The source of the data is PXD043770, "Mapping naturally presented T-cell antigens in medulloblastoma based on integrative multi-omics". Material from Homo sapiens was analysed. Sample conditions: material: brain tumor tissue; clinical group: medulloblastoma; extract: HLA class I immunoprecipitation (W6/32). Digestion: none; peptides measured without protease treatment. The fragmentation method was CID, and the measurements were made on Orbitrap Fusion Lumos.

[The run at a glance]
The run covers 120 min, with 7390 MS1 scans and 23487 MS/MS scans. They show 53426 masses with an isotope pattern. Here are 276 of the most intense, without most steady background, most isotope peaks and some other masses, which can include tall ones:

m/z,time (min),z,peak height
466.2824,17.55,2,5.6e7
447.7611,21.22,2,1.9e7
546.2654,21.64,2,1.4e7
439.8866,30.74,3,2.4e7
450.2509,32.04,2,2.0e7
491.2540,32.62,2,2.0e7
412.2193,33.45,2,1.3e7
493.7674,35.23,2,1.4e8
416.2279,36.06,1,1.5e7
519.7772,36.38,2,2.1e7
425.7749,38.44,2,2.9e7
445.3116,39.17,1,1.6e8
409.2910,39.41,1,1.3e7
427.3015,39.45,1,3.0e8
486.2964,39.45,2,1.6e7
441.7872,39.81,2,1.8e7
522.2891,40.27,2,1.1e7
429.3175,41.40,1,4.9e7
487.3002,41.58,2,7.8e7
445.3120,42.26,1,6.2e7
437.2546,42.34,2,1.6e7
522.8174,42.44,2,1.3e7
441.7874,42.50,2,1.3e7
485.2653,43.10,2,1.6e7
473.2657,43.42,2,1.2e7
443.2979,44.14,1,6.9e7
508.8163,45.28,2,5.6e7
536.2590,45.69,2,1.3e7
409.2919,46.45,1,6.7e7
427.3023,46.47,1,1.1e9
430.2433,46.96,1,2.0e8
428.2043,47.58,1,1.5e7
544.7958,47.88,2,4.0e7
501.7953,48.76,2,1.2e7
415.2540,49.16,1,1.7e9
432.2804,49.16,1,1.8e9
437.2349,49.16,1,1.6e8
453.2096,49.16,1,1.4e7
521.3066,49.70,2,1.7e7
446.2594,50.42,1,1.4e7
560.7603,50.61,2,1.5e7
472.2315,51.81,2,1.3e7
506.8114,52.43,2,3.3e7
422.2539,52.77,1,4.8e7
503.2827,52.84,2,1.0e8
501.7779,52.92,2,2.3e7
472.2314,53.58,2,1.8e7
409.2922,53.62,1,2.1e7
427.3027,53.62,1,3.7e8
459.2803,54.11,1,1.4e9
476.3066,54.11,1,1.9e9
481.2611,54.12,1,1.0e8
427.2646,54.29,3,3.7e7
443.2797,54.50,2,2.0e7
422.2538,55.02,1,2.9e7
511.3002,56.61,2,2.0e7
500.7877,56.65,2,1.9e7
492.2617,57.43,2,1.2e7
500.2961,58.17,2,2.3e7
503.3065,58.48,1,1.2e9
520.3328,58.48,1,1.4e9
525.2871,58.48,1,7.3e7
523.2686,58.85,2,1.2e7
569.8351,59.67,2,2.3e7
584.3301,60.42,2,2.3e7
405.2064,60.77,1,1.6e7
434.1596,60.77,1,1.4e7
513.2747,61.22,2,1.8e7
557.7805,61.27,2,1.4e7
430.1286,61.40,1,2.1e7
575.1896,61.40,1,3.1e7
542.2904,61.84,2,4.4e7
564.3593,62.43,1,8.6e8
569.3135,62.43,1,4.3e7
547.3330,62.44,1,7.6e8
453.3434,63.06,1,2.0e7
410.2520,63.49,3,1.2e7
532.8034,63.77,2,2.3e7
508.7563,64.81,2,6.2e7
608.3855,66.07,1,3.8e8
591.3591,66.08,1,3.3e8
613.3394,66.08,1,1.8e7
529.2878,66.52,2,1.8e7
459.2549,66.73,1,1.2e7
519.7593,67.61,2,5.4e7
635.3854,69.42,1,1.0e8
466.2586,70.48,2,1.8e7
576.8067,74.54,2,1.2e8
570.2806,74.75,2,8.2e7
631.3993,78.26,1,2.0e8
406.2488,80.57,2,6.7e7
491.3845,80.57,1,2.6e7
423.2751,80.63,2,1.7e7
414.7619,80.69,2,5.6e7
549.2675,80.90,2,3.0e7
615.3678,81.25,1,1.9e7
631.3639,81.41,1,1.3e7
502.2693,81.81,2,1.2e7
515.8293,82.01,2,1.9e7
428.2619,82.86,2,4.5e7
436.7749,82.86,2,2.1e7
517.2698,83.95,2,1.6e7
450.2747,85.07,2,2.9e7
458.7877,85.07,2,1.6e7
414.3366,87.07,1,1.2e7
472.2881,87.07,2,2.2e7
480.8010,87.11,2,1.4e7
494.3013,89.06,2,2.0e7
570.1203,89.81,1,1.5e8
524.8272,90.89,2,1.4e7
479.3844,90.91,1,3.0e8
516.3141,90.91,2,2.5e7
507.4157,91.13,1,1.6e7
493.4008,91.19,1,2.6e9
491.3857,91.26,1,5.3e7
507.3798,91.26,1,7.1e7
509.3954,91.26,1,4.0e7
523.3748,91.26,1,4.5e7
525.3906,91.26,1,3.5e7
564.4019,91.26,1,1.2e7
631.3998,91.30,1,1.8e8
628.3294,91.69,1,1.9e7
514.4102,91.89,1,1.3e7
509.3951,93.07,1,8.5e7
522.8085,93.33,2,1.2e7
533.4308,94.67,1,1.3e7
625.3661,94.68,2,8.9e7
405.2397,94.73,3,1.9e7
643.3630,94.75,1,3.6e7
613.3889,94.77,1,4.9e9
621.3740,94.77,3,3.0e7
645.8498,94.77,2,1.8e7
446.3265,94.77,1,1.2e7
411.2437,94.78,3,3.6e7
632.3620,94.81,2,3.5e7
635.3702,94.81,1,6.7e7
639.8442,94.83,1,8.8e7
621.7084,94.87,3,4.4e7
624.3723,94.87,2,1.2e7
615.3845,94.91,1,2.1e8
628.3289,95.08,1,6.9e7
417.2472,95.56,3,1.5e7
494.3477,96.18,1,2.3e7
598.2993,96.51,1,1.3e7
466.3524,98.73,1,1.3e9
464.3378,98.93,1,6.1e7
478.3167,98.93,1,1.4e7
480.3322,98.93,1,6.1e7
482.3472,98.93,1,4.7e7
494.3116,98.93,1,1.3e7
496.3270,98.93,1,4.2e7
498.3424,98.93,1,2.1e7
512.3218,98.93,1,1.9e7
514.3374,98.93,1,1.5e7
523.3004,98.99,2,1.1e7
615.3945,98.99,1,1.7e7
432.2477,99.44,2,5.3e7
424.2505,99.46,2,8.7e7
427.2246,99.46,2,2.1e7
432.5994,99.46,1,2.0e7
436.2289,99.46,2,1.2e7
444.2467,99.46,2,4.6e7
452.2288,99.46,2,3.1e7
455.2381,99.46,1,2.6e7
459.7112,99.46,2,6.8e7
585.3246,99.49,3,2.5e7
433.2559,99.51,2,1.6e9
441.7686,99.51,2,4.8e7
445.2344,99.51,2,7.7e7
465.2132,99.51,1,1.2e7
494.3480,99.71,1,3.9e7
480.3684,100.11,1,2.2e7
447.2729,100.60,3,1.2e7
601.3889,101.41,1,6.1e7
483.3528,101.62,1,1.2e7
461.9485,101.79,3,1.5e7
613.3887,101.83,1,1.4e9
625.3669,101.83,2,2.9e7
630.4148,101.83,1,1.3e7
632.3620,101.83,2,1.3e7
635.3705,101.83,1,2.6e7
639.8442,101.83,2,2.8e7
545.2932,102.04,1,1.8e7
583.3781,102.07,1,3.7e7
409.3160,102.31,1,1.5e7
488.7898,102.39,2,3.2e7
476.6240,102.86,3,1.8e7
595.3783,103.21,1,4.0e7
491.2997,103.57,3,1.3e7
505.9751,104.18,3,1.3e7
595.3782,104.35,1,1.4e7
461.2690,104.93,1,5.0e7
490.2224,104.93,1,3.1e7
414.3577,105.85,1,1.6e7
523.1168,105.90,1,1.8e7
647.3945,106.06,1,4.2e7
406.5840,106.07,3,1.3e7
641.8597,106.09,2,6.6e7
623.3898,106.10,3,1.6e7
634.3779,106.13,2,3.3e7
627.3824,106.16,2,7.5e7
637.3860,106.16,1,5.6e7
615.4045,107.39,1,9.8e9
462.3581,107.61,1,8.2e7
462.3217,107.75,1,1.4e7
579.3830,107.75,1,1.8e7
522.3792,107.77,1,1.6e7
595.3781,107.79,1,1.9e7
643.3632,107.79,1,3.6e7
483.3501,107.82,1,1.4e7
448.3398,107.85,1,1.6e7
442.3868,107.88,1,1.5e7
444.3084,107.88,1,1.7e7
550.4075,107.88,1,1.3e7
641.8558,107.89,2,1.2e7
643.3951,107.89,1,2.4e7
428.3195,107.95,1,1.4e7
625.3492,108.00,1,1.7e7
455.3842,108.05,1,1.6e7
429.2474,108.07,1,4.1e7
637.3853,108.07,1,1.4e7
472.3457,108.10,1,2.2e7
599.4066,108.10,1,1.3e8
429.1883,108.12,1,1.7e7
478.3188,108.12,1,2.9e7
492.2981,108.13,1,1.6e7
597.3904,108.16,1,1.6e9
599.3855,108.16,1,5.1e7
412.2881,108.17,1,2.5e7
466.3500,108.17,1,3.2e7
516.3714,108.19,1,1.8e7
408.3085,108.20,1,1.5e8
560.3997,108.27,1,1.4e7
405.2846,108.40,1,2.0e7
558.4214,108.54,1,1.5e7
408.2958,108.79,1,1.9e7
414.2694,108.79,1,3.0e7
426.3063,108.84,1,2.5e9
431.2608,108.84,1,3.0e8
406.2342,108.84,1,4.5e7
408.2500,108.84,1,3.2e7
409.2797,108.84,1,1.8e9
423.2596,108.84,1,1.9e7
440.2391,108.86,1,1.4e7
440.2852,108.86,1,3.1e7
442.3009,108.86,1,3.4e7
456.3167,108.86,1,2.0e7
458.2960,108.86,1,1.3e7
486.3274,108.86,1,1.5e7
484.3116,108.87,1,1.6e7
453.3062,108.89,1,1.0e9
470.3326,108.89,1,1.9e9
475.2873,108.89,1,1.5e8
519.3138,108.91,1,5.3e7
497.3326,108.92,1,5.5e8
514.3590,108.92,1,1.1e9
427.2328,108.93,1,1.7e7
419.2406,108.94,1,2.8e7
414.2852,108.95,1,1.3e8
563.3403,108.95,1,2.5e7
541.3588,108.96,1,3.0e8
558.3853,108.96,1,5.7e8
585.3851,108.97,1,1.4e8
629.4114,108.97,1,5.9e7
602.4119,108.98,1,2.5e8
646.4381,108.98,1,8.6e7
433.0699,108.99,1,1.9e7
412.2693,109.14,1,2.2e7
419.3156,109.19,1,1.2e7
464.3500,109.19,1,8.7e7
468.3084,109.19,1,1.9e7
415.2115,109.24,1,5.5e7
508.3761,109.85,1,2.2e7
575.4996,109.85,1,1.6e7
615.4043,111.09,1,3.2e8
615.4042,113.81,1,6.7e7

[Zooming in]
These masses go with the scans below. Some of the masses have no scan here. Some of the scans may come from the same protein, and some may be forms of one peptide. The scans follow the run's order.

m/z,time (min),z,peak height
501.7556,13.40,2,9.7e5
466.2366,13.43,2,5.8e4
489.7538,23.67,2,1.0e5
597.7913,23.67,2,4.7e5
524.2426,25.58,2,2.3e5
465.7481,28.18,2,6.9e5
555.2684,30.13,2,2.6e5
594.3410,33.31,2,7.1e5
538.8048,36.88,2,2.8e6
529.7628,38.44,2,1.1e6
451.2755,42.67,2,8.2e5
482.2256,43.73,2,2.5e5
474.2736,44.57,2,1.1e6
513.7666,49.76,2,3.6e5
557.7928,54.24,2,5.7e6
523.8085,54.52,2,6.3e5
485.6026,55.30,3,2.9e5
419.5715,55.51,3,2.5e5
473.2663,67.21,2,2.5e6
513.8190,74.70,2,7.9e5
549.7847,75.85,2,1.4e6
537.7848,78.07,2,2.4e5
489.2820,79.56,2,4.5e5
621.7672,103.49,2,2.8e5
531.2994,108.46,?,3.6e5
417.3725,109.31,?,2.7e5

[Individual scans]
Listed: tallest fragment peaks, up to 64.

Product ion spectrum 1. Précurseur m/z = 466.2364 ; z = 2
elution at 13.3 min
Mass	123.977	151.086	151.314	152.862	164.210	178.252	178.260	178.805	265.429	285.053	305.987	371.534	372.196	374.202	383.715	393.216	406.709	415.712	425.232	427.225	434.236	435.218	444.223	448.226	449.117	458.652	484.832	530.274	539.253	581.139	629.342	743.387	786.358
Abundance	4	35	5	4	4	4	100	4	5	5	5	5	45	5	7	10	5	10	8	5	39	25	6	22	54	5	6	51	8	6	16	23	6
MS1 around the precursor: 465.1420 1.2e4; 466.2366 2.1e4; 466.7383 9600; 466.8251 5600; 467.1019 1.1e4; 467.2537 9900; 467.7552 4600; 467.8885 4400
Assignments: 393.22 -> y3 +M[+15.9949]VK, 530.27 -> y4 +H, 629.34 -> y5 +V, 743.39 -> y6 +N, 372.20 -> y6^2, 415.71 -> y7^2 +S, 539.25 -> b5, 383.72 -> y7-CH4SO^2, 406.71 -> y7-H2O^2, 434.24 -> p-CH4SO^2
Rank 1: TSNVHM[+15.9949]VK (good, 95%)

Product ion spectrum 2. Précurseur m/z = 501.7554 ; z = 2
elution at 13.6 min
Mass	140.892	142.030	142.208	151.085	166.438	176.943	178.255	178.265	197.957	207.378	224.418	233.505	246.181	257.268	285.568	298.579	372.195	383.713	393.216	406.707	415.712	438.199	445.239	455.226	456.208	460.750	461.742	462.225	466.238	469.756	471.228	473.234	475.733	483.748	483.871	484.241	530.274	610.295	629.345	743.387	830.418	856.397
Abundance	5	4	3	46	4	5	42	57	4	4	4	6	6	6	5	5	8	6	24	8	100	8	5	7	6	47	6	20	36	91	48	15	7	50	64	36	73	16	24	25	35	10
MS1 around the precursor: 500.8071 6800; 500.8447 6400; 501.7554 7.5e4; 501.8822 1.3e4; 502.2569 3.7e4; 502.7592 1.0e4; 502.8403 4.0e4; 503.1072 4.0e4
Compared with scan 1, this peptide measures about 71.04 Da heavier. Shared peaks include scan 1's y3, y4, y5, y6, y6^2 and y7^2. Moved by the same mass: that scan's b5 to 610.30 (b6 here).
Assignments: 246.18 -> y2 +VK, 393.22 -> y3 +M[+15.9949], 530.27 -> y4 +H, 629.35 -> y5 +V, 743.39 -> y6 +N, 372.20 -> y6^2, 830.42 -> y7 +S, 415.71 -> y7^2, 466.24 -> y8^2 +T, 473.23 -> b5, 610.30 -> b6 +H, 856.40 -> b8 +M[+15.9949]V, 383.71 -> y7-CH4SO^2, 406.71 -> y7-H2O^2, 455.23 -> b5-H2O, 456.21 -> b5-NH3, 445.24 -> a5, 469.76 -> p-CH4SO^2
Rank 1: ATSNVHM[+15.9949]VK (firm, 99%)

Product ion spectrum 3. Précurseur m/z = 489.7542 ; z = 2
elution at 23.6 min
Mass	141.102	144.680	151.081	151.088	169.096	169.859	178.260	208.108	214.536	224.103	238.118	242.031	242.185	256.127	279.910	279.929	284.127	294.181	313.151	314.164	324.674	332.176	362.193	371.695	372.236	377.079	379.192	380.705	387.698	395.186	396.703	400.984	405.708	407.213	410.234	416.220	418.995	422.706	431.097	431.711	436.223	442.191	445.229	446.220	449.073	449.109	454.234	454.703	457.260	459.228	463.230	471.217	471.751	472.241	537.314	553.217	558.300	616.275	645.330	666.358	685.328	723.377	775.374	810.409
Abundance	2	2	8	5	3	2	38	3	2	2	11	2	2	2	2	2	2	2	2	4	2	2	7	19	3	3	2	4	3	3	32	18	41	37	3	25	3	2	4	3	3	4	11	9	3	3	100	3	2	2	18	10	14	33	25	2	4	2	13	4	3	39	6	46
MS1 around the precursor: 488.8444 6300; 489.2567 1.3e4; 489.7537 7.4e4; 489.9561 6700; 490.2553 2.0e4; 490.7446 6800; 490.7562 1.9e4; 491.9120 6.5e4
Assignments: 294.18 -> y2 +KF, 537.31 -> y4 +SR, 666.36 -> y5 +E, 723.38 -> y6 +G, 362.19 -> y6^2, 810.41 -> y7 +S, 405.71 -> y7^2, 454.23 -> y8^2 +P, 169.10 -> b2 +AP, 256.13 -> b3 +S, 313.15 -> b4 +G, 442.19 -> b5 +E, 685.33 -> b7 +SR, 407.21 -> b8^2 +K, 324.67 -> y5-H2O^2, 396.70 -> y7-H2O^2, 445.23 -> y8-H2O^2, 151.09 -> b2-H2O, 238.12 -> b3-H2O, 141.10 -> a2, 372.24 -> int SRK
Rank 1: APSGESRKF (firm, 99%)

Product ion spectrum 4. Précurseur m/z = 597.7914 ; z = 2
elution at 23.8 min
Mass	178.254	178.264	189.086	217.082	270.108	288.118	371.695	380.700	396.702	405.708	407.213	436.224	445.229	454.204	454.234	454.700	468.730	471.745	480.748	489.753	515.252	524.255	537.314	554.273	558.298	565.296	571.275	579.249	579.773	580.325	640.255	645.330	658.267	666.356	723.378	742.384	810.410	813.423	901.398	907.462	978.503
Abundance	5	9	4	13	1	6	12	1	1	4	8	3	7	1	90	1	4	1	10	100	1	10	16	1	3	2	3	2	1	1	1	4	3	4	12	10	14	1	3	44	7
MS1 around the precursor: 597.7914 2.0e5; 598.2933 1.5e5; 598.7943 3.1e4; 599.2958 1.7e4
Compared with scan 3, the neutral mass is about 216.07 Da heavier. Shared peaks include that scan's y4, y5, y6, y7, y7^2 and y8^2. Moved by the same mass, divided by the ion's charge: scan 3's b5 to 658.27 (b7 here), b7 to 901.40 (b9 here), b8^2 to 515.25 (b10^2 here).
Assignments: 537.31 -> y4, 666.36 -> y5 +E, 723.38 -> y6 +G, 810.41 -> y7 +S, 405.71 -> y7^2, 907.46 -> y8 +P, 454.23 -> y8^2, 978.50 -> y9 +A, 489.75 -> y9^2, 554.27 -> y10^2 +E, 217.08 -> b2 +SE, 288.12 -> b3 +A, 658.27 -> b7, 901.40 -> b9 +SR, 515.25 -> b10^2 +K, 396.70 -> y7-H2O^2, 445.23 -> y8-H2O^2, 480.75 -> y9-H2O^2, 270.11 -> b3-H2O, 640.26 -> b7-H2O, 189.09 -> a2
Rank 1: SEAPSGESRKF (firm, 99%)

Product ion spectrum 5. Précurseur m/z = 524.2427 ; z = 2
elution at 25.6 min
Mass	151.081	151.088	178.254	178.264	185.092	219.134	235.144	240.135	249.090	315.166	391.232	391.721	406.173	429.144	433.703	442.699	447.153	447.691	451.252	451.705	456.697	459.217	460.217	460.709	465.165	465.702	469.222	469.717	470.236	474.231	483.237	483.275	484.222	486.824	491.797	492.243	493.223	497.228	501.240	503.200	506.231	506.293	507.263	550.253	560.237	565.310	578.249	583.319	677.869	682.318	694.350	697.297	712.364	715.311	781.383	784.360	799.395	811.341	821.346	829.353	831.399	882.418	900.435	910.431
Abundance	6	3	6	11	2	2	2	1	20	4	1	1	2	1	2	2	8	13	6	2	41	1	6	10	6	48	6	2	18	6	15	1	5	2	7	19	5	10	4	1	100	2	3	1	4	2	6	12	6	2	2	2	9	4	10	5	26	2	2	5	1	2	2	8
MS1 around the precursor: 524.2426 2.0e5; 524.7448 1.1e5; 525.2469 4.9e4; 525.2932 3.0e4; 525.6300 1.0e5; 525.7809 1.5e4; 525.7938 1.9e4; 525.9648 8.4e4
Assignments: 219.13 -> y2 +TV, 470.24 -> y4 +HN, 583.32 -> y5 +I, 712.36 -> y6 +E, 799.40 -> y7 +S, 900.44 -> y8 +T, 249.09 -> b2 +M[+15.9949]T, 465.17 -> b4 +SE, 578.25 -> b5 +I, 715.31 -> b6 +H, 829.35 -> b7 +N, 465.70 -> b8^2 +T, 315.17 -> y3-H2O, 565.31 -> y5-H2O, 694.35 -> y6-H2O, 781.38 -> y7-H2O, 185.09 -> b2-CH4SO, 447.15 -> b4-H2O, 560.24 -> b5-H2O, 697.30 -> b6-H2O, 811.34 -> b7-H2O, 406.17 -> b7-H2O^2, 456.70 -> b8-H2O^2, 550.25 -> a5, 492.24 -> p-CH4SO^2
Rank 1: M[+15.9949]TSEIHNTV (firm, 99%)

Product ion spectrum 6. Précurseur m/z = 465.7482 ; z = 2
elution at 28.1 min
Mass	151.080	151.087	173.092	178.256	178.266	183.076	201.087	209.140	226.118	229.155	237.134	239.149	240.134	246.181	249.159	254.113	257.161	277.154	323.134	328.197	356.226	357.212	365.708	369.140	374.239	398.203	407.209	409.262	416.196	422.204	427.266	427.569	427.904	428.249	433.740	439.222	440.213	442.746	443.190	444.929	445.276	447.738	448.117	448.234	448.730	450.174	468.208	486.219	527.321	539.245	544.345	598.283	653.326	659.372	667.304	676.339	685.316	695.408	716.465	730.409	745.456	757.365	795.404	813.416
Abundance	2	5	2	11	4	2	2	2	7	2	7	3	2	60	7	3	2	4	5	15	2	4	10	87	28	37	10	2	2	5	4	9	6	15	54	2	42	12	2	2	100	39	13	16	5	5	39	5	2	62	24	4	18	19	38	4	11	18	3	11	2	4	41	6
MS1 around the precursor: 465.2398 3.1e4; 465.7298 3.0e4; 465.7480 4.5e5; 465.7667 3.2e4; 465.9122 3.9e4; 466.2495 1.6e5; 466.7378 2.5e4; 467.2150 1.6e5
Assignments: 246.18 -> y2 +KV, 374.24 -> y3 +Q, 445.28 -> y4 +A, 544.35 -> y5 +V, 659.37 -> y6 +D, 730.41 -> y7 +A, 365.71 -> y7^2, 201.09 -> b2 +EA, 486.22 -> b5 +ADV, 685.32 -> b7 +AQ, 813.42 -> b8 +K, 407.21 -> b8^2, 229.16 -> y2-NH3, 356.23 -> y3-H2O, 357.21 -> y3-NH3, 427.27 -> y4-H2O, 428.25 -> y4-NH3, 527.32 -> y5-NH3, 183.08 -> b2-H2O, 254.11 -> b3-H2O, 369.14 -> b4-H2O, 468.21 -> b5-H2O, 539.25 -> b6-H2O, 667.30 -> b7-H2O, 795.40 -> b8-H2O, 398.20 -> b8-H2O^2, 173.09 -> a2, 257.16 -> int QK, 328.20 -> int AQK
Rank 1: EAADVAQKV (firm, 99%)

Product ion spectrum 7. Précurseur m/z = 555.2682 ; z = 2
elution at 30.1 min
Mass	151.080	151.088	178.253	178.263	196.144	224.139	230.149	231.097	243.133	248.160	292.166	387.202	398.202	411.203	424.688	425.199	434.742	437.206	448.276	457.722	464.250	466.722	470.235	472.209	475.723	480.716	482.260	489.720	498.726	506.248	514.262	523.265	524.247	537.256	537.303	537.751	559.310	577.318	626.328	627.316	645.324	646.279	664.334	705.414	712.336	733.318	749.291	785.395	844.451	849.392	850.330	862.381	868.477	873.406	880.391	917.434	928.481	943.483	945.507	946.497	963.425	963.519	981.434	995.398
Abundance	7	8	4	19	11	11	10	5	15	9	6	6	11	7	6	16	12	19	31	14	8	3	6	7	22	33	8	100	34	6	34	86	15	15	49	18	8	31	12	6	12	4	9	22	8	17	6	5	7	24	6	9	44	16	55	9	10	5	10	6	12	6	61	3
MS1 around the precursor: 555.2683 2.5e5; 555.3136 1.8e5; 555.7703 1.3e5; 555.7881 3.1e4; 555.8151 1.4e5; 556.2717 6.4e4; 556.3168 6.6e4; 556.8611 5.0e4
Assignments: 398.20 -> y3 +HEL, 646.28 -> y5 +TM[+15.9949], 733.32 -> y6 +S, 880.39 -> y7 +F, 981.43 -> y8 +T, 230.15 -> b2 +KT, 464.25 -> b4 +FS, 712.34 -> b6 +TM[+15.9949], 849.39 -> b7 +H, 425.20 -> b7^2, 489.72 -> b8^2 +E, 243.13 -> y2-H2O, 862.38 -> y7-H2O, 917.43 -> y8-CH4SO, 963.43 -> y8-H2O, 785.40 -> b7-CH4SO, 480.72 -> b8-H2O^2, 523.27 -> p-CH4SO^2
Rank 1: KTFSTM[+15.9949]HEL (firm, 99%)
Another precursor seems to contribute: QLYKESLTK/2 at m/z 555.31, with 248.16 -> y2, 448.28 -> y4, 577.32 -> y5, 705.41 -> y6, 868.48 -> y7, 963.52 -> b8

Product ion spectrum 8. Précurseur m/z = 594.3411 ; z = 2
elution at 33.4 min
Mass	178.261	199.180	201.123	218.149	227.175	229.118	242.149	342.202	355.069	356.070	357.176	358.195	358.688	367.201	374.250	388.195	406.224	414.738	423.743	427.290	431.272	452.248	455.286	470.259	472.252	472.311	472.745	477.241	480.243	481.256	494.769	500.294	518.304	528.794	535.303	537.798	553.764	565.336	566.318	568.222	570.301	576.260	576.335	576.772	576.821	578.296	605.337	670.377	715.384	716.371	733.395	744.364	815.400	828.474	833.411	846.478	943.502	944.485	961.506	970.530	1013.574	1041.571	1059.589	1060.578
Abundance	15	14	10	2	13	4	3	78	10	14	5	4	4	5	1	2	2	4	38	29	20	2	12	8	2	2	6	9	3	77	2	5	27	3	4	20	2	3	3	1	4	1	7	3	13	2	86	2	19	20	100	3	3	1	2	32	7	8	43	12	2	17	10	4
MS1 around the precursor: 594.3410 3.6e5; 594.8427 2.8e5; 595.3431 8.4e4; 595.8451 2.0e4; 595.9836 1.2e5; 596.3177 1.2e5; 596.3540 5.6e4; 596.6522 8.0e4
Assignments: 218.15 -> y2 +AK, 374.25 -> y3 +R, 431.27 -> y4 +G, 518.30 -> y5 +S, 605.34 -> y6 +S, 733.40 -> y7 +Q, 367.20 -> y7^2, 846.48 -> y8 +I, 423.74 -> y8^2, 961.51 -> y9 +D, 481.26 -> y9^2, 537.80 -> y10^2 +L, 227.18 -> b2 +LL, 342.20 -> b3 +D, 455.29 -> b4 +I, 670.38 -> b6 +QS, 970.53 -> b9 +SGR, 1041.57 -> b10 +A, 201.12 -> y2-NH3, 500.29 -> y5-H2O, 715.38 -> y7-H2O, 716.37 -> y7-NH3, 358.20 -> y7-H2O^2, 358.69 -> y7-NH3^2, 828.47 -> y8-H2O, 414.74 -> y8-H2O^2, 943.50 -> y9-H2O, 944.49 -> y9-NH3, 472.25 -> y9-H2O^2, 472.75 -> y9-NH3^2, 528.79 -> y10-H2O^2, 565.34 -> b5-H2O, 566.32 -> b5-NH3, 199.18 -> a2, 427.29 -> a4, 1013.57 -> a10, 229.12 -> int LD, 242.15 -> int IQ, 357.18 -> int DIQ, 388.20 -> int SSGR, 470.26 -> int LDIQ
Rank 1: LLDIQSSGRAK (firm, 99%)

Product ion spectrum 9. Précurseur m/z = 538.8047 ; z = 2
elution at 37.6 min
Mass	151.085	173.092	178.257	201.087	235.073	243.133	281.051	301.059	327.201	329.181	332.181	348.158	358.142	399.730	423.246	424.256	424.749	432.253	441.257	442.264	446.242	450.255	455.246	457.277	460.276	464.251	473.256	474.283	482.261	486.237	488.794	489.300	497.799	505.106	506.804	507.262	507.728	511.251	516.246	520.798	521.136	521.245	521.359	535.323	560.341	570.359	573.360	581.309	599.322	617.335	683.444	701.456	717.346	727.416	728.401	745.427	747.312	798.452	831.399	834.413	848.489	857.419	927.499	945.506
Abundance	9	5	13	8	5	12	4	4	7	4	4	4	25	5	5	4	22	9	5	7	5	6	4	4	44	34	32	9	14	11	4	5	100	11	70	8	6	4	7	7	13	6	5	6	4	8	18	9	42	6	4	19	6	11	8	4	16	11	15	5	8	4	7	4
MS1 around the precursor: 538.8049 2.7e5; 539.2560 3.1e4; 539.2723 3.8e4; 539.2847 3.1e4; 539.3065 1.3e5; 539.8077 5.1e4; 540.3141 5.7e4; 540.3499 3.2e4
Assignments: 332.18 -> y3 +AEI, 460.28 -> y4 +K, 573.36 -> y5 +I, 701.46 -> y6 +K, 848.49 -> y7 +M[+15.9949], 424.75 -> y7^2, 474.28 -> y8^2 +V, 617.34 -> b5, 745.43 -> b6 +K, 945.51 -> b8 +AE, 473.26 -> b8^2, 243.13 -> y2-H2O, 442.26 -> y4-H2O, 683.44 -> y6-H2O, 358.14 -> b3-H2O, 486.24 -> b4-H2O, 599.32 -> b5-H2O, 727.42 -> b6-H2O, 728.40 -> b6-NH3, 798.45 -> b7-H2O, 399.73 -> b7-H2O^2, 927.50 -> b8-H2O, 464.25 -> b8-H2O^2, 348.16 -> a3, 506.80 -> p-CH4SO^2, 173.09 -> int AE-CO, 201.09 -> int AE, 329.18 -> int KAE
Rank 1: EVM[+15.9949]KIKAEI (firm, 99%)

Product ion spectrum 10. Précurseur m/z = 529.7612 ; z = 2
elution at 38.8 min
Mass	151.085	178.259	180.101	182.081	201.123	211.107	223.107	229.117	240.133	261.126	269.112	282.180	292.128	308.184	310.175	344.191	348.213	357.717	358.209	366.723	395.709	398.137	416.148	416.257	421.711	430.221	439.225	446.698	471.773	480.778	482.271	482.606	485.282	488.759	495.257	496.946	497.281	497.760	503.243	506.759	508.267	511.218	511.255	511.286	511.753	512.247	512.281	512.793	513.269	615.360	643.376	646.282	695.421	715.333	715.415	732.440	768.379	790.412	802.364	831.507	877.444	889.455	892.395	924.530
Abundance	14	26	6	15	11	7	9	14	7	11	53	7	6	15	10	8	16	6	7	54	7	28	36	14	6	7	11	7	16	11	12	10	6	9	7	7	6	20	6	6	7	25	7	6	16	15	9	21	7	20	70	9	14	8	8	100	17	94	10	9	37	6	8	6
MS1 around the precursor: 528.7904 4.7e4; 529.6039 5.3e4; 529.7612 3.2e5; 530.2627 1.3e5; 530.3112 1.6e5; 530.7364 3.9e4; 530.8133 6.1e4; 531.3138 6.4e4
Assignments: no assignments
Rank 1: unidentified

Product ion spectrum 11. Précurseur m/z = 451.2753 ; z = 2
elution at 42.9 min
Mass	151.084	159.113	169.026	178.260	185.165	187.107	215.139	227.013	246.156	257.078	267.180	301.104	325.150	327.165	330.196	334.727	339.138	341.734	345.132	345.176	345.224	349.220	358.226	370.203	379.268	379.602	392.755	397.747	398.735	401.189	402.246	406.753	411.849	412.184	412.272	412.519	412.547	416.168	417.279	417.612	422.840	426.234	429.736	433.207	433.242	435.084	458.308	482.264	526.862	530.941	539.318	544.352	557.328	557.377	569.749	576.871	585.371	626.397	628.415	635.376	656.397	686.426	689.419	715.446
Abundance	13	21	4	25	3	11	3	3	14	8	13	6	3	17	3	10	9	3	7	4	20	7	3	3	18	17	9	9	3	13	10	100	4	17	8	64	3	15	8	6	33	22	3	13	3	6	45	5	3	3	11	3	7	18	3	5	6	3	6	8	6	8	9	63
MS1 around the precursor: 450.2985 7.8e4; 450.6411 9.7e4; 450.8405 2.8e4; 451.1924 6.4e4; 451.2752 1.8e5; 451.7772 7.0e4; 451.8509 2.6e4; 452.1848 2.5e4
Assignments: 246.16 -> y2 +RA, 345.22 -> y3 +V, 458.31 -> y4 +I, 557.38 -> y5 +V, 628.42 -> y6 +A, 715.45 -> y7 +S, 358.23 -> y7^2, 187.11 -> b2 +SV, 345.18 -> b4 +SA, 557.33 -> b6 +VI, 656.40 -> b7 +V, 406.75 -> b8^2 +R, 349.22 -> y7-H2O^2, 327.17 -> b4-H2O, 426.23 -> b5-H2O, 539.32 -> b6-H2O, 397.75 -> b8-H2O^2, 159.11 -> a2
Rank 1: SVSAVIVRA (firm, 99%)

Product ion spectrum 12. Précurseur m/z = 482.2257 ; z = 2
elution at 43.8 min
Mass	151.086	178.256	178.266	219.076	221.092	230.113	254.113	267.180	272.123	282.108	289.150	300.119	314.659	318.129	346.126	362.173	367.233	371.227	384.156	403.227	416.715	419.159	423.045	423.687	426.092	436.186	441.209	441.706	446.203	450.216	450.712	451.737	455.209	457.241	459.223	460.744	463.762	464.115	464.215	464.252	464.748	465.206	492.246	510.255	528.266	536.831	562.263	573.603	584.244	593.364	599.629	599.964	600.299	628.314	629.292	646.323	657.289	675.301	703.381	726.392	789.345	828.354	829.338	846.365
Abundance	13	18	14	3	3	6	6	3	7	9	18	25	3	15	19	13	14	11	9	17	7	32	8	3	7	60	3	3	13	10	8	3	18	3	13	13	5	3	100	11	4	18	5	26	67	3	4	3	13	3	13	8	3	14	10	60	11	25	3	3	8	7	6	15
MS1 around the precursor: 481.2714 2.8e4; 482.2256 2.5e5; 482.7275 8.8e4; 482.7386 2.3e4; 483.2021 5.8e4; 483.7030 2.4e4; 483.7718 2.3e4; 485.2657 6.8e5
Assignments: 289.15 -> y3 +NGV, 436.19 -> y4 +M[+15.9949], 646.32 -> y6 +PI, 318.13 -> b3 +EST, 528.27 -> b5 +PI, 675.30 -> b6 +M[+15.9949], 789.35 -> b7 +N, 846.37 -> b8 +G, 272.12 -> y3-NH3, 419.16 -> y4-NH3, 629.29 -> y6-NH3, 300.12 -> b3-H2O, 510.26 -> b5-H2O, 657.29 -> b6-H2O, 828.35 -> b8-H2O, 829.34 -> b8-NH3
Rank 1: ESTPIM[+15.9949]NGV (firm, 99%)

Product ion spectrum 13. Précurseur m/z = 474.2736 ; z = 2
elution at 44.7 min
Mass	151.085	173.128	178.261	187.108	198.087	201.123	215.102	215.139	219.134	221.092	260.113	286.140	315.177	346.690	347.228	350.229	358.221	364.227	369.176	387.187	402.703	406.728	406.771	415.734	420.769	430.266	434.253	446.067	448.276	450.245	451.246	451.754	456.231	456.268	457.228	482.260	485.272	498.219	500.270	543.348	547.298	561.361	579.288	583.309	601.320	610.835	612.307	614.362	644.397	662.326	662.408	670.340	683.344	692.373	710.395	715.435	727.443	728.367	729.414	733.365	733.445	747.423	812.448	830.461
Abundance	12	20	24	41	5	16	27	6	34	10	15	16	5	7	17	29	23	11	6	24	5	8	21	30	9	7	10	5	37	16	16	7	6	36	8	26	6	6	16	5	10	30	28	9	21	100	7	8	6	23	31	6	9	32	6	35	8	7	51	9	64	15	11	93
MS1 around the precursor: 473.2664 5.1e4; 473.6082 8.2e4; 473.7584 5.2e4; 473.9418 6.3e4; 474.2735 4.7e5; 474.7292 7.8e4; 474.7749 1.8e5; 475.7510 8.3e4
Assignments: 219.13 -> y2 +TV, 347.23 -> y3 +K, 448.28 -> y4 +T, 561.36 -> y5 +I, 662.41 -> y6 +T, 733.45 -> y7 +A, 215.10 -> b2 +DV, 286.14 -> b3 +A, 387.19 -> b4 +T, 500.27 -> b5 +I, 601.32 -> b6 +T, 729.41 -> b7 +K, 830.46 -> b8 +T, 415.73 -> b8^2, 201.12 -> y2-H2O, 430.27 -> y4-H2O, 543.35 -> y5-H2O, 644.40 -> y6-H2O, 715.44 -> y7-H2O, 358.22 -> y7-H2O^2, 369.18 -> b4-H2O, 482.26 -> b5-H2O, 583.31 -> b6-H2O, 812.45 -> b8-H2O, 406.73 -> b8-H2O^2, 187.11 -> a2, 215.14 -> int TI
Rank 1: DVATITKTV (firm, 99%)

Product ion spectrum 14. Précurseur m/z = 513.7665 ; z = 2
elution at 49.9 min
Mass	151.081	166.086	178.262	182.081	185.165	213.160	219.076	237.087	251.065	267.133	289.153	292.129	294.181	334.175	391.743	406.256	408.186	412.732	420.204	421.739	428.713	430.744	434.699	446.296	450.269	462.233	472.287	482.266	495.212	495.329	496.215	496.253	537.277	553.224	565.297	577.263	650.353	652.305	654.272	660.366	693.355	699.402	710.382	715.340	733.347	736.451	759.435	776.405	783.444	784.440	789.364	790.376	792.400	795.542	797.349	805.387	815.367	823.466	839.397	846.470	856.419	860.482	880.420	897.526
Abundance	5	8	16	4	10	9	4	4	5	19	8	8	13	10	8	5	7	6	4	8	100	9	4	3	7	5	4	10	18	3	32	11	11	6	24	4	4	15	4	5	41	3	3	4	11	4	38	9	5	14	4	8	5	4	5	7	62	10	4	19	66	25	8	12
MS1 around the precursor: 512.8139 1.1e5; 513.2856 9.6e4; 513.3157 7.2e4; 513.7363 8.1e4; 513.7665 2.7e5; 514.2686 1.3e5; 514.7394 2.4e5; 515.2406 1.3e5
Assignments: 294.18 -> y2 +FK, 450.27 -> y4 +GV, 565.30 -> y5 +D, 693.36 -> y6 +Q, 856.42 -> y7 +Y, 428.71 -> y7^2, 334.18 -> b3 +GLY, 462.23 -> b4 +Q, 577.26 -> b5 +D, 733.35 -> b7 +GV, 880.42 -> b8 +F, 839.40 -> y7-NH3, 420.20 -> y7-NH3^2, 715.34 -> b7-H2O
Rank 1: GLYQDGVFK (firm, 99%)

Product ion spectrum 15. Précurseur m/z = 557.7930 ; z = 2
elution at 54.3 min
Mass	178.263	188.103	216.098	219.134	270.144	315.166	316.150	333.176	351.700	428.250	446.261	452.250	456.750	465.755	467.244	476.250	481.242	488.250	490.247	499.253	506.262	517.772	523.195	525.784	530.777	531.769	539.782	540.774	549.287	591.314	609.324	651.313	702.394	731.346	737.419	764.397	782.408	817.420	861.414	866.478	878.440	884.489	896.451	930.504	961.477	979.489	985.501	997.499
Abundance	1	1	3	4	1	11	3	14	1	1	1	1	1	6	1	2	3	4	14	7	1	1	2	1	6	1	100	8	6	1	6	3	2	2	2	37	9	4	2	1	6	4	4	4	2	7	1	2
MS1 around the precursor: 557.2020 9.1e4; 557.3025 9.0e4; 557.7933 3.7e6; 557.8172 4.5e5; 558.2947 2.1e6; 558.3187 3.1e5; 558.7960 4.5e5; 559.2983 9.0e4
Assignments: 219.13 -> y2 +TV, 333.18 -> y3 +N, 446.26 -> y4 +I, 609.32 -> y5 +Y, 737.42 -> y6 +K, 884.49 -> y7 +F, 506.26 -> b4, 782.41 -> b6 +YI, 896.45 -> b7 +N, 997.50 -> b8 +T, 499.25 -> b8^2, 315.17 -> y3-H2O, 316.15 -> y3-NH3, 428.25 -> y4-H2O, 591.31 -> y5-H2O, 866.48 -> y7-H2O, 488.25 -> b4-H2O, 651.31 -> b5-H2O, 764.40 -> b6-H2O, 878.44 -> b7-H2O, 979.49 -> b8-H2O, 490.25 -> b8-H2O^2, 188.10 -> int NT-CO, 216.10 -> int NT
Rank 1: ETFKYINTV (firm, 99%)

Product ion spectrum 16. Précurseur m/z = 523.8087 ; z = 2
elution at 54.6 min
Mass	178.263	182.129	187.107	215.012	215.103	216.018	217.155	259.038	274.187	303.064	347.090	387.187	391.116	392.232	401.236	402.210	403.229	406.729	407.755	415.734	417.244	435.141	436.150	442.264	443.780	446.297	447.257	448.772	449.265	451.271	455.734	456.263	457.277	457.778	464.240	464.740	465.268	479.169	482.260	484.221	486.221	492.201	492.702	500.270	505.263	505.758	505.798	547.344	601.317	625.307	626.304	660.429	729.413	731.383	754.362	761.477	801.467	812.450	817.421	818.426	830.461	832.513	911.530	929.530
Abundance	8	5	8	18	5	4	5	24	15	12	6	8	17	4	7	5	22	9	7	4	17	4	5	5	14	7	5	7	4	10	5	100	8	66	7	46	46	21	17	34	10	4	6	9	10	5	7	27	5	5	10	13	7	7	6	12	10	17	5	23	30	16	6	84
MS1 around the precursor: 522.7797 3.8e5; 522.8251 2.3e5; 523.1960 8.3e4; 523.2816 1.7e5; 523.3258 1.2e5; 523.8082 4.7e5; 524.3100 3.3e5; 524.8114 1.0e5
Compared with scan 13, this peptide measures about 99.07 Da heavier. Recurring here: scan 13's b2, b4, b5, b6, b7, b8 and b8^2. Shifted by that mass: scan 13's y3 to 446.30 (y4 here), y4 to 547.34 (y5 here), y5 to 660.43 (y6 here), y6 to 761.48 (y7 here), y7 to 832.51 (y8 here).
Assignments: 217.16 -> y2 +VV, 446.30 -> y4 +KT, 547.34 -> y5 +T, 660.43 -> y6 +I, 761.48 -> y7 +T, 832.51 -> y8 +A, 215.10 -> b2 +DV, 387.19 -> b4 +AT, 500.27 -> b5 +I, 601.32 -> b6 +T, 729.41 -> b7 +K, 830.46 -> b8 +T, 415.73 -> b8^2, 929.53 -> b9 +V, 465.27 -> b9^2, 407.76 -> y8-H2O^2, 457.78 -> y9-NH3^2, 482.26 -> b5-H2O, 812.45 -> b8-H2O, 406.73 -> b8-H2O^2, 456.26 -> b9-H2O^2, 187.11 -> a2
Rank 1: DVATITKTVV (firm, 99%)

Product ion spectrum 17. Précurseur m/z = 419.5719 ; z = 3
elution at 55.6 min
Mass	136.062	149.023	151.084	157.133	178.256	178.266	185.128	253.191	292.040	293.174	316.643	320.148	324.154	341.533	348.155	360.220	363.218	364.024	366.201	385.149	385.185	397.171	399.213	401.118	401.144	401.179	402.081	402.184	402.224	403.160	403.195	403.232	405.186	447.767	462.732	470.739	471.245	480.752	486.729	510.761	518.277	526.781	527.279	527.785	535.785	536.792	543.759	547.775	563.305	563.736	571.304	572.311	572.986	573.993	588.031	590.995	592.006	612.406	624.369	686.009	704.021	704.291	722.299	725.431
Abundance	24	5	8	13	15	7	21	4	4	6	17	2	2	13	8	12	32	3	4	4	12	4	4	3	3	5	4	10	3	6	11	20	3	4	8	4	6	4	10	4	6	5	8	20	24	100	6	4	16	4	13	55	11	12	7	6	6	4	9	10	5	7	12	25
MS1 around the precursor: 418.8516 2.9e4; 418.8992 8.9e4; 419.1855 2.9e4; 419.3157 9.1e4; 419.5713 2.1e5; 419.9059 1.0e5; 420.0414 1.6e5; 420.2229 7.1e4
Assignments: no assignments
Rank 1: not identified

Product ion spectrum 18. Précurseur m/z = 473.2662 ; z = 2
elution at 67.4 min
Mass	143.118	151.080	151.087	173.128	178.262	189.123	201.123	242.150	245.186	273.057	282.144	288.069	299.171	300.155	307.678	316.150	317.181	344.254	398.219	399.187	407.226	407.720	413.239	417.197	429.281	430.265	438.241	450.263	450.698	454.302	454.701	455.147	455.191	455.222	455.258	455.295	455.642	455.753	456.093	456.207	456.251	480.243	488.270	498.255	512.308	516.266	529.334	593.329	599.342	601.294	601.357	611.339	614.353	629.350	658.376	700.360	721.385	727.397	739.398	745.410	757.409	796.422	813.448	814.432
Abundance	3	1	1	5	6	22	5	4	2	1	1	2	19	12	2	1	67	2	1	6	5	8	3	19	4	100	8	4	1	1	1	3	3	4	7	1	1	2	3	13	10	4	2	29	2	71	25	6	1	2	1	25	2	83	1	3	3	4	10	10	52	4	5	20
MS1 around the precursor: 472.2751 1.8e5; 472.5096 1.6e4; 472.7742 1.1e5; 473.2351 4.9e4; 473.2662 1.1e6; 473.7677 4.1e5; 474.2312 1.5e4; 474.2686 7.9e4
Assignments: 189.12 -> y2 +GL, 317.18 -> y3 +Q, 430.27 -> y4 +I, 529.33 -> y5 +V, 658.38 -> y6 +E, 745.41 -> y7 +S, 201.12 -> b2 +TV, 417.20 -> b4 +SE, 516.27 -> b5 +V, 629.35 -> b6 +I, 757.41 -> b7 +Q, 814.43 -> b8 +G, 299.17 -> y3-H2O, 300.16 -> y3-NH3, 413.24 -> y4-NH3, 512.31 -> y5-NH3, 727.40 -> y7-H2O, 399.19 -> b4-H2O, 498.26 -> b5-H2O, 611.34 -> b6-H2O, 739.40 -> b7-H2O, 796.42 -> b8-H2O, 173.13 -> a2, 488.27 -> a5, 601.36 -> a6, 242.15 -> int IQ, 316.15 -> int VSE
Rank 1: TVSEVIQGL (firm, 99%)

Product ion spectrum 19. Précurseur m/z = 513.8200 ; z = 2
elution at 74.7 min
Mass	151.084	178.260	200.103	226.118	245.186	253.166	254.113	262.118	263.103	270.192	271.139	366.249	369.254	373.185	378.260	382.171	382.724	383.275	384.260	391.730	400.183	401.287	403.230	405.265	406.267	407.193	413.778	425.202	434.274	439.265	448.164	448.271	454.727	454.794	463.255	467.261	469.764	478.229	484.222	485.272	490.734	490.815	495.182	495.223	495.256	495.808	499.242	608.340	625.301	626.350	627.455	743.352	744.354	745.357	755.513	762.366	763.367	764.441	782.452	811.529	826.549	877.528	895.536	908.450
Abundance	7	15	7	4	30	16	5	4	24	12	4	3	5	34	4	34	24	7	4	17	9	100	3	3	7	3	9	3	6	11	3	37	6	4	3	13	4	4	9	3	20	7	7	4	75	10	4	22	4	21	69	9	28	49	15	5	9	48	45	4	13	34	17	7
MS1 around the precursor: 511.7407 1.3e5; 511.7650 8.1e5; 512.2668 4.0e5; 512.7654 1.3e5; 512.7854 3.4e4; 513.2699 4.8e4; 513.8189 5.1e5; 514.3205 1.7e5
Assignments: 245.19 -> y2 +LL, 401.29 -> y3 +R, 627.46 -> y5 +IL, 755.51 -> y6 +Q, 378.26 -> y6^2, 826.55 -> y7 +A, 413.78 -> y7^2, 400.18 -> b4, 626.35 -> b6 +IL, 782.45 -> b7 +R, 391.73 -> b7^2, 895.54 -> b8 +L, 448.27 -> b8^2, 383.28 -> y3-H2O, 384.26 -> y3-NH3, 405.27 -> y7-NH3^2, 254.11 -> b3-H2O, 382.17 -> b4-H2O, 495.26 -> b5-H2O, 608.34 -> b6-H2O, 764.44 -> b7-H2O, 382.72 -> b7-H2O^2, 877.53 -> b8-H2O, 439.27 -> b8-H2O^2, 200.10 -> int AQ, 270.19 -> int LR, 271.14 -> int AAQ
Rank 1: EAAQILRLL (firm, 99%)

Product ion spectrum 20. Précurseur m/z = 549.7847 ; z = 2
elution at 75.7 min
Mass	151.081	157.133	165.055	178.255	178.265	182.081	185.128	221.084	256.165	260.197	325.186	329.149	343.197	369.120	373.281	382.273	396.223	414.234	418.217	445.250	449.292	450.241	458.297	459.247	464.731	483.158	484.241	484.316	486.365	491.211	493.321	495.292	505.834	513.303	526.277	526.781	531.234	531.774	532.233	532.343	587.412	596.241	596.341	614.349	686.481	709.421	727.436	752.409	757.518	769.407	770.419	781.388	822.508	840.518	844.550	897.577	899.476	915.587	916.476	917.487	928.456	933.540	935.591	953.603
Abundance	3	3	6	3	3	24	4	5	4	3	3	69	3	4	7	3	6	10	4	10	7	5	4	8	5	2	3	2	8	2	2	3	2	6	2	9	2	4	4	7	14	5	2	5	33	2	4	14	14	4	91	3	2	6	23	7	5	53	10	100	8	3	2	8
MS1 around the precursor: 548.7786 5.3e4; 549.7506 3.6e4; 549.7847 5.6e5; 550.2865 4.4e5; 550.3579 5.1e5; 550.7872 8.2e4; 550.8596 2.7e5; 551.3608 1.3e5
Assignments: 182.08 -> y1 +Y, 329.15 -> y2 +F, 781.39 -> y6, 928.46 -> y7 +F, 464.73 -> y7^2, 770.42 -> b7, 917.49 -> b8 +F, 459.25 -> b8^2, 752.41 -> b7-H2O, 899.48 -> b8-H2O, 450.24 -> b8-H2O^2
Rank 1: GLFTHTIFY (firm, 99%)

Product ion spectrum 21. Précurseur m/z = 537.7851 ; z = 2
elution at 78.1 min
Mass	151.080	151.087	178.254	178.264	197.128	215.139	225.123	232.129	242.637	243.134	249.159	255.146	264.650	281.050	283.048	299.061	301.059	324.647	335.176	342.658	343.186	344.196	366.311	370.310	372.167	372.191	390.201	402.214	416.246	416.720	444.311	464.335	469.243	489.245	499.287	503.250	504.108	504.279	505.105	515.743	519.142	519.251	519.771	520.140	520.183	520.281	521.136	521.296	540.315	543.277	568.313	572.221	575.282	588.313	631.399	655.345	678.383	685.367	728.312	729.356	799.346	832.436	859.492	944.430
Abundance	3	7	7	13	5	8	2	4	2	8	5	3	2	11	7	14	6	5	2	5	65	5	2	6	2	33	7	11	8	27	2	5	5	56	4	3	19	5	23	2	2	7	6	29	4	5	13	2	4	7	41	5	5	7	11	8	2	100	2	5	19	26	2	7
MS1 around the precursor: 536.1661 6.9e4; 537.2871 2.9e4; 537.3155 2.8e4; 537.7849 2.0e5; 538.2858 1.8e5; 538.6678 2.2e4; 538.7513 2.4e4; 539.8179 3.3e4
Assignments: 255.15 -> y2 +HV, 402.21 -> y3 +F, 489.25 -> y4 +S, 588.31 -> y5 +V, 685.37 -> y6 +P, 343.19 -> y6^2, 832.44 -> y7 +F, 416.72 -> y7^2, 243.13 -> b2 +EI, 390.20 -> b3 +F, 225.12 -> b2-H2O, 372.19 -> b3-H2O, 469.24 -> b4-H2O, 568.31 -> b5-H2O, 655.35 -> b6-H2O, 215.14 -> a2, 197.13 -> int PV, 344.20 -> int FPV, 372.17 -> int SFH
Rank 1: EIFPVSFHV (firm, 99%)

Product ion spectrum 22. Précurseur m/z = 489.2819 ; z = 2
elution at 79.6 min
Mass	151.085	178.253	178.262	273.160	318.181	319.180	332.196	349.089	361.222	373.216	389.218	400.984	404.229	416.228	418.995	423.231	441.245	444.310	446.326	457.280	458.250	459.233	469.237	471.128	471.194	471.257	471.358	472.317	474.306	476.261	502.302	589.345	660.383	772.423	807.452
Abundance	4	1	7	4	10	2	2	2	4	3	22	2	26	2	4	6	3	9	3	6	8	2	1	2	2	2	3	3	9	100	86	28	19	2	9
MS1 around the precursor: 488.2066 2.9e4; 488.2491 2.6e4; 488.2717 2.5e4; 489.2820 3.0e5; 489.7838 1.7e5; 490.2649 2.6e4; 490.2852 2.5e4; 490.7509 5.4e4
Assignments: 476.26 -> y4, 589.35 -> y5 +L, 660.38 -> y6 +A, 807.45 -> y7 +F, 404.23 -> y7^2, 318.18 -> b3 +GLF, 389.22 -> b4 +A, 502.30 -> b5 +L, 458.25 -> y4-H2O, 459.23 -> y4-NH3, 361.22 -> a4, 474.31 -> a5, 332.20 -> int LFA
Rank 1: GLFALPFGR (firm, 99%)

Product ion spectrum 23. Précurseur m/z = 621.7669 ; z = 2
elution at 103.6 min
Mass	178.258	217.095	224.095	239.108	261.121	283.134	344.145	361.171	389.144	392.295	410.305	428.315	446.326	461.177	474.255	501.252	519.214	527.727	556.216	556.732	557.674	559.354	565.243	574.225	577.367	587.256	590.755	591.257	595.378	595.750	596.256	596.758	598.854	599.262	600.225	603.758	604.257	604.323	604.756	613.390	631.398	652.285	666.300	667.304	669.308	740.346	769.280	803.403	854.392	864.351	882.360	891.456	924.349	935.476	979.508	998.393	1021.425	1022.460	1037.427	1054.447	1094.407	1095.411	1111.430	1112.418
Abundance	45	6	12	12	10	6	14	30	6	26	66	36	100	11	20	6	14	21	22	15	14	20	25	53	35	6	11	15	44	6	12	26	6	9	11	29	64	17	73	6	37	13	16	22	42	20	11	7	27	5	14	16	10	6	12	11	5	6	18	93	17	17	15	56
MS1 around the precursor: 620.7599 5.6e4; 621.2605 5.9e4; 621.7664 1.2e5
Assignments: no assignments
Rank 1: unknown

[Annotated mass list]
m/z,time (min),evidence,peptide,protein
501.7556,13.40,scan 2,ATSNVHM[+15.9949]VK,KANK2
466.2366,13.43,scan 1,TSNVHM[+15.9949]VK,KANK2
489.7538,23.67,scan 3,APSGESRKF,EIF3CL (or a close relative)
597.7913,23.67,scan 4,SEAPSGESRKF,EIF3CL (or a close relative)
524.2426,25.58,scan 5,M[+15.9949]TSEIHNTV,ZW10
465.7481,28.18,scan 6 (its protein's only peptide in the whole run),EAADVAQKV,SLK (rests on one peptide)
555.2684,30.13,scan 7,KTFSTM[+15.9949]HEL,ZIC1 (or a close relative)
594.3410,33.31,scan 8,LLDIQSSGRAK,EIF3CL (or a close relative)
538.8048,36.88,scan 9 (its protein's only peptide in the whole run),EVM[+15.9949]KIKAEI,KIAA1143 (rests on one peptide)
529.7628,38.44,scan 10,unlabelled,-
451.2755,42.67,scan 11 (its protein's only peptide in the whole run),SVSAVIVRA,SEL1L3 (rests on one peptide)
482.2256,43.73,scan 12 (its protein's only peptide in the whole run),ESTPIM[+15.9949]NGV,BAIAP2 (rests on one peptide)
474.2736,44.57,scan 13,DVATITKTV,NUP107
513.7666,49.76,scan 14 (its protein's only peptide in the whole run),GLYQDGVFK,AKTIP (rests on one peptide)
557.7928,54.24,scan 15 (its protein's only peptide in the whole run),ETFKYINTV,EDNRB (rests on one peptide)
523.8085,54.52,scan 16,DVATITKTVV,NUP107
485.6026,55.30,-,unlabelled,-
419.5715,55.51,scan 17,unlabelled,-
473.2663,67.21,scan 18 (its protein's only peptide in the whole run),TVSEVIQGL,RASSF5 (rests on one peptide)
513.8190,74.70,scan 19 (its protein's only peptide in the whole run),EAAQILRLL,RTRAF (rests on one peptide)
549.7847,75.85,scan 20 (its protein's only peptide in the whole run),GLFTHTIFY,NDST1 (or a close relative) (rests on one peptide)
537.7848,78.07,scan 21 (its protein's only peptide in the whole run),EIFPVSFHV,PRR14L (rests on one peptide)
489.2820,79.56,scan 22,GLFALPFGR,TRIP12
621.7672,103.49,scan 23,unlabelled,-
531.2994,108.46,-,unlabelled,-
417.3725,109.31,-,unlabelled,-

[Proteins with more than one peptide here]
- Scans 1 and 2: 2 peptides of KN motif and ankyrin repeat domain-containing protein 2 (KANK2, Q63ZY3). These scans cover residues 395-403 of its 851 residues.
- Scans 3, 4 and 8: 3 peptides of Eukaryotic translation initiation factor 3 subunit C-like protein (EIF3CL, B5ME19). These scans cover residues 201-211 and 634-644 of its 914 residues. Each could also come from a close relative.
- Scans 13 and 16: 2 peptides of Nuclear pore complex protein Nup107 (NUP107, P57740). These scans cover residues 631-640 of its 925 residues.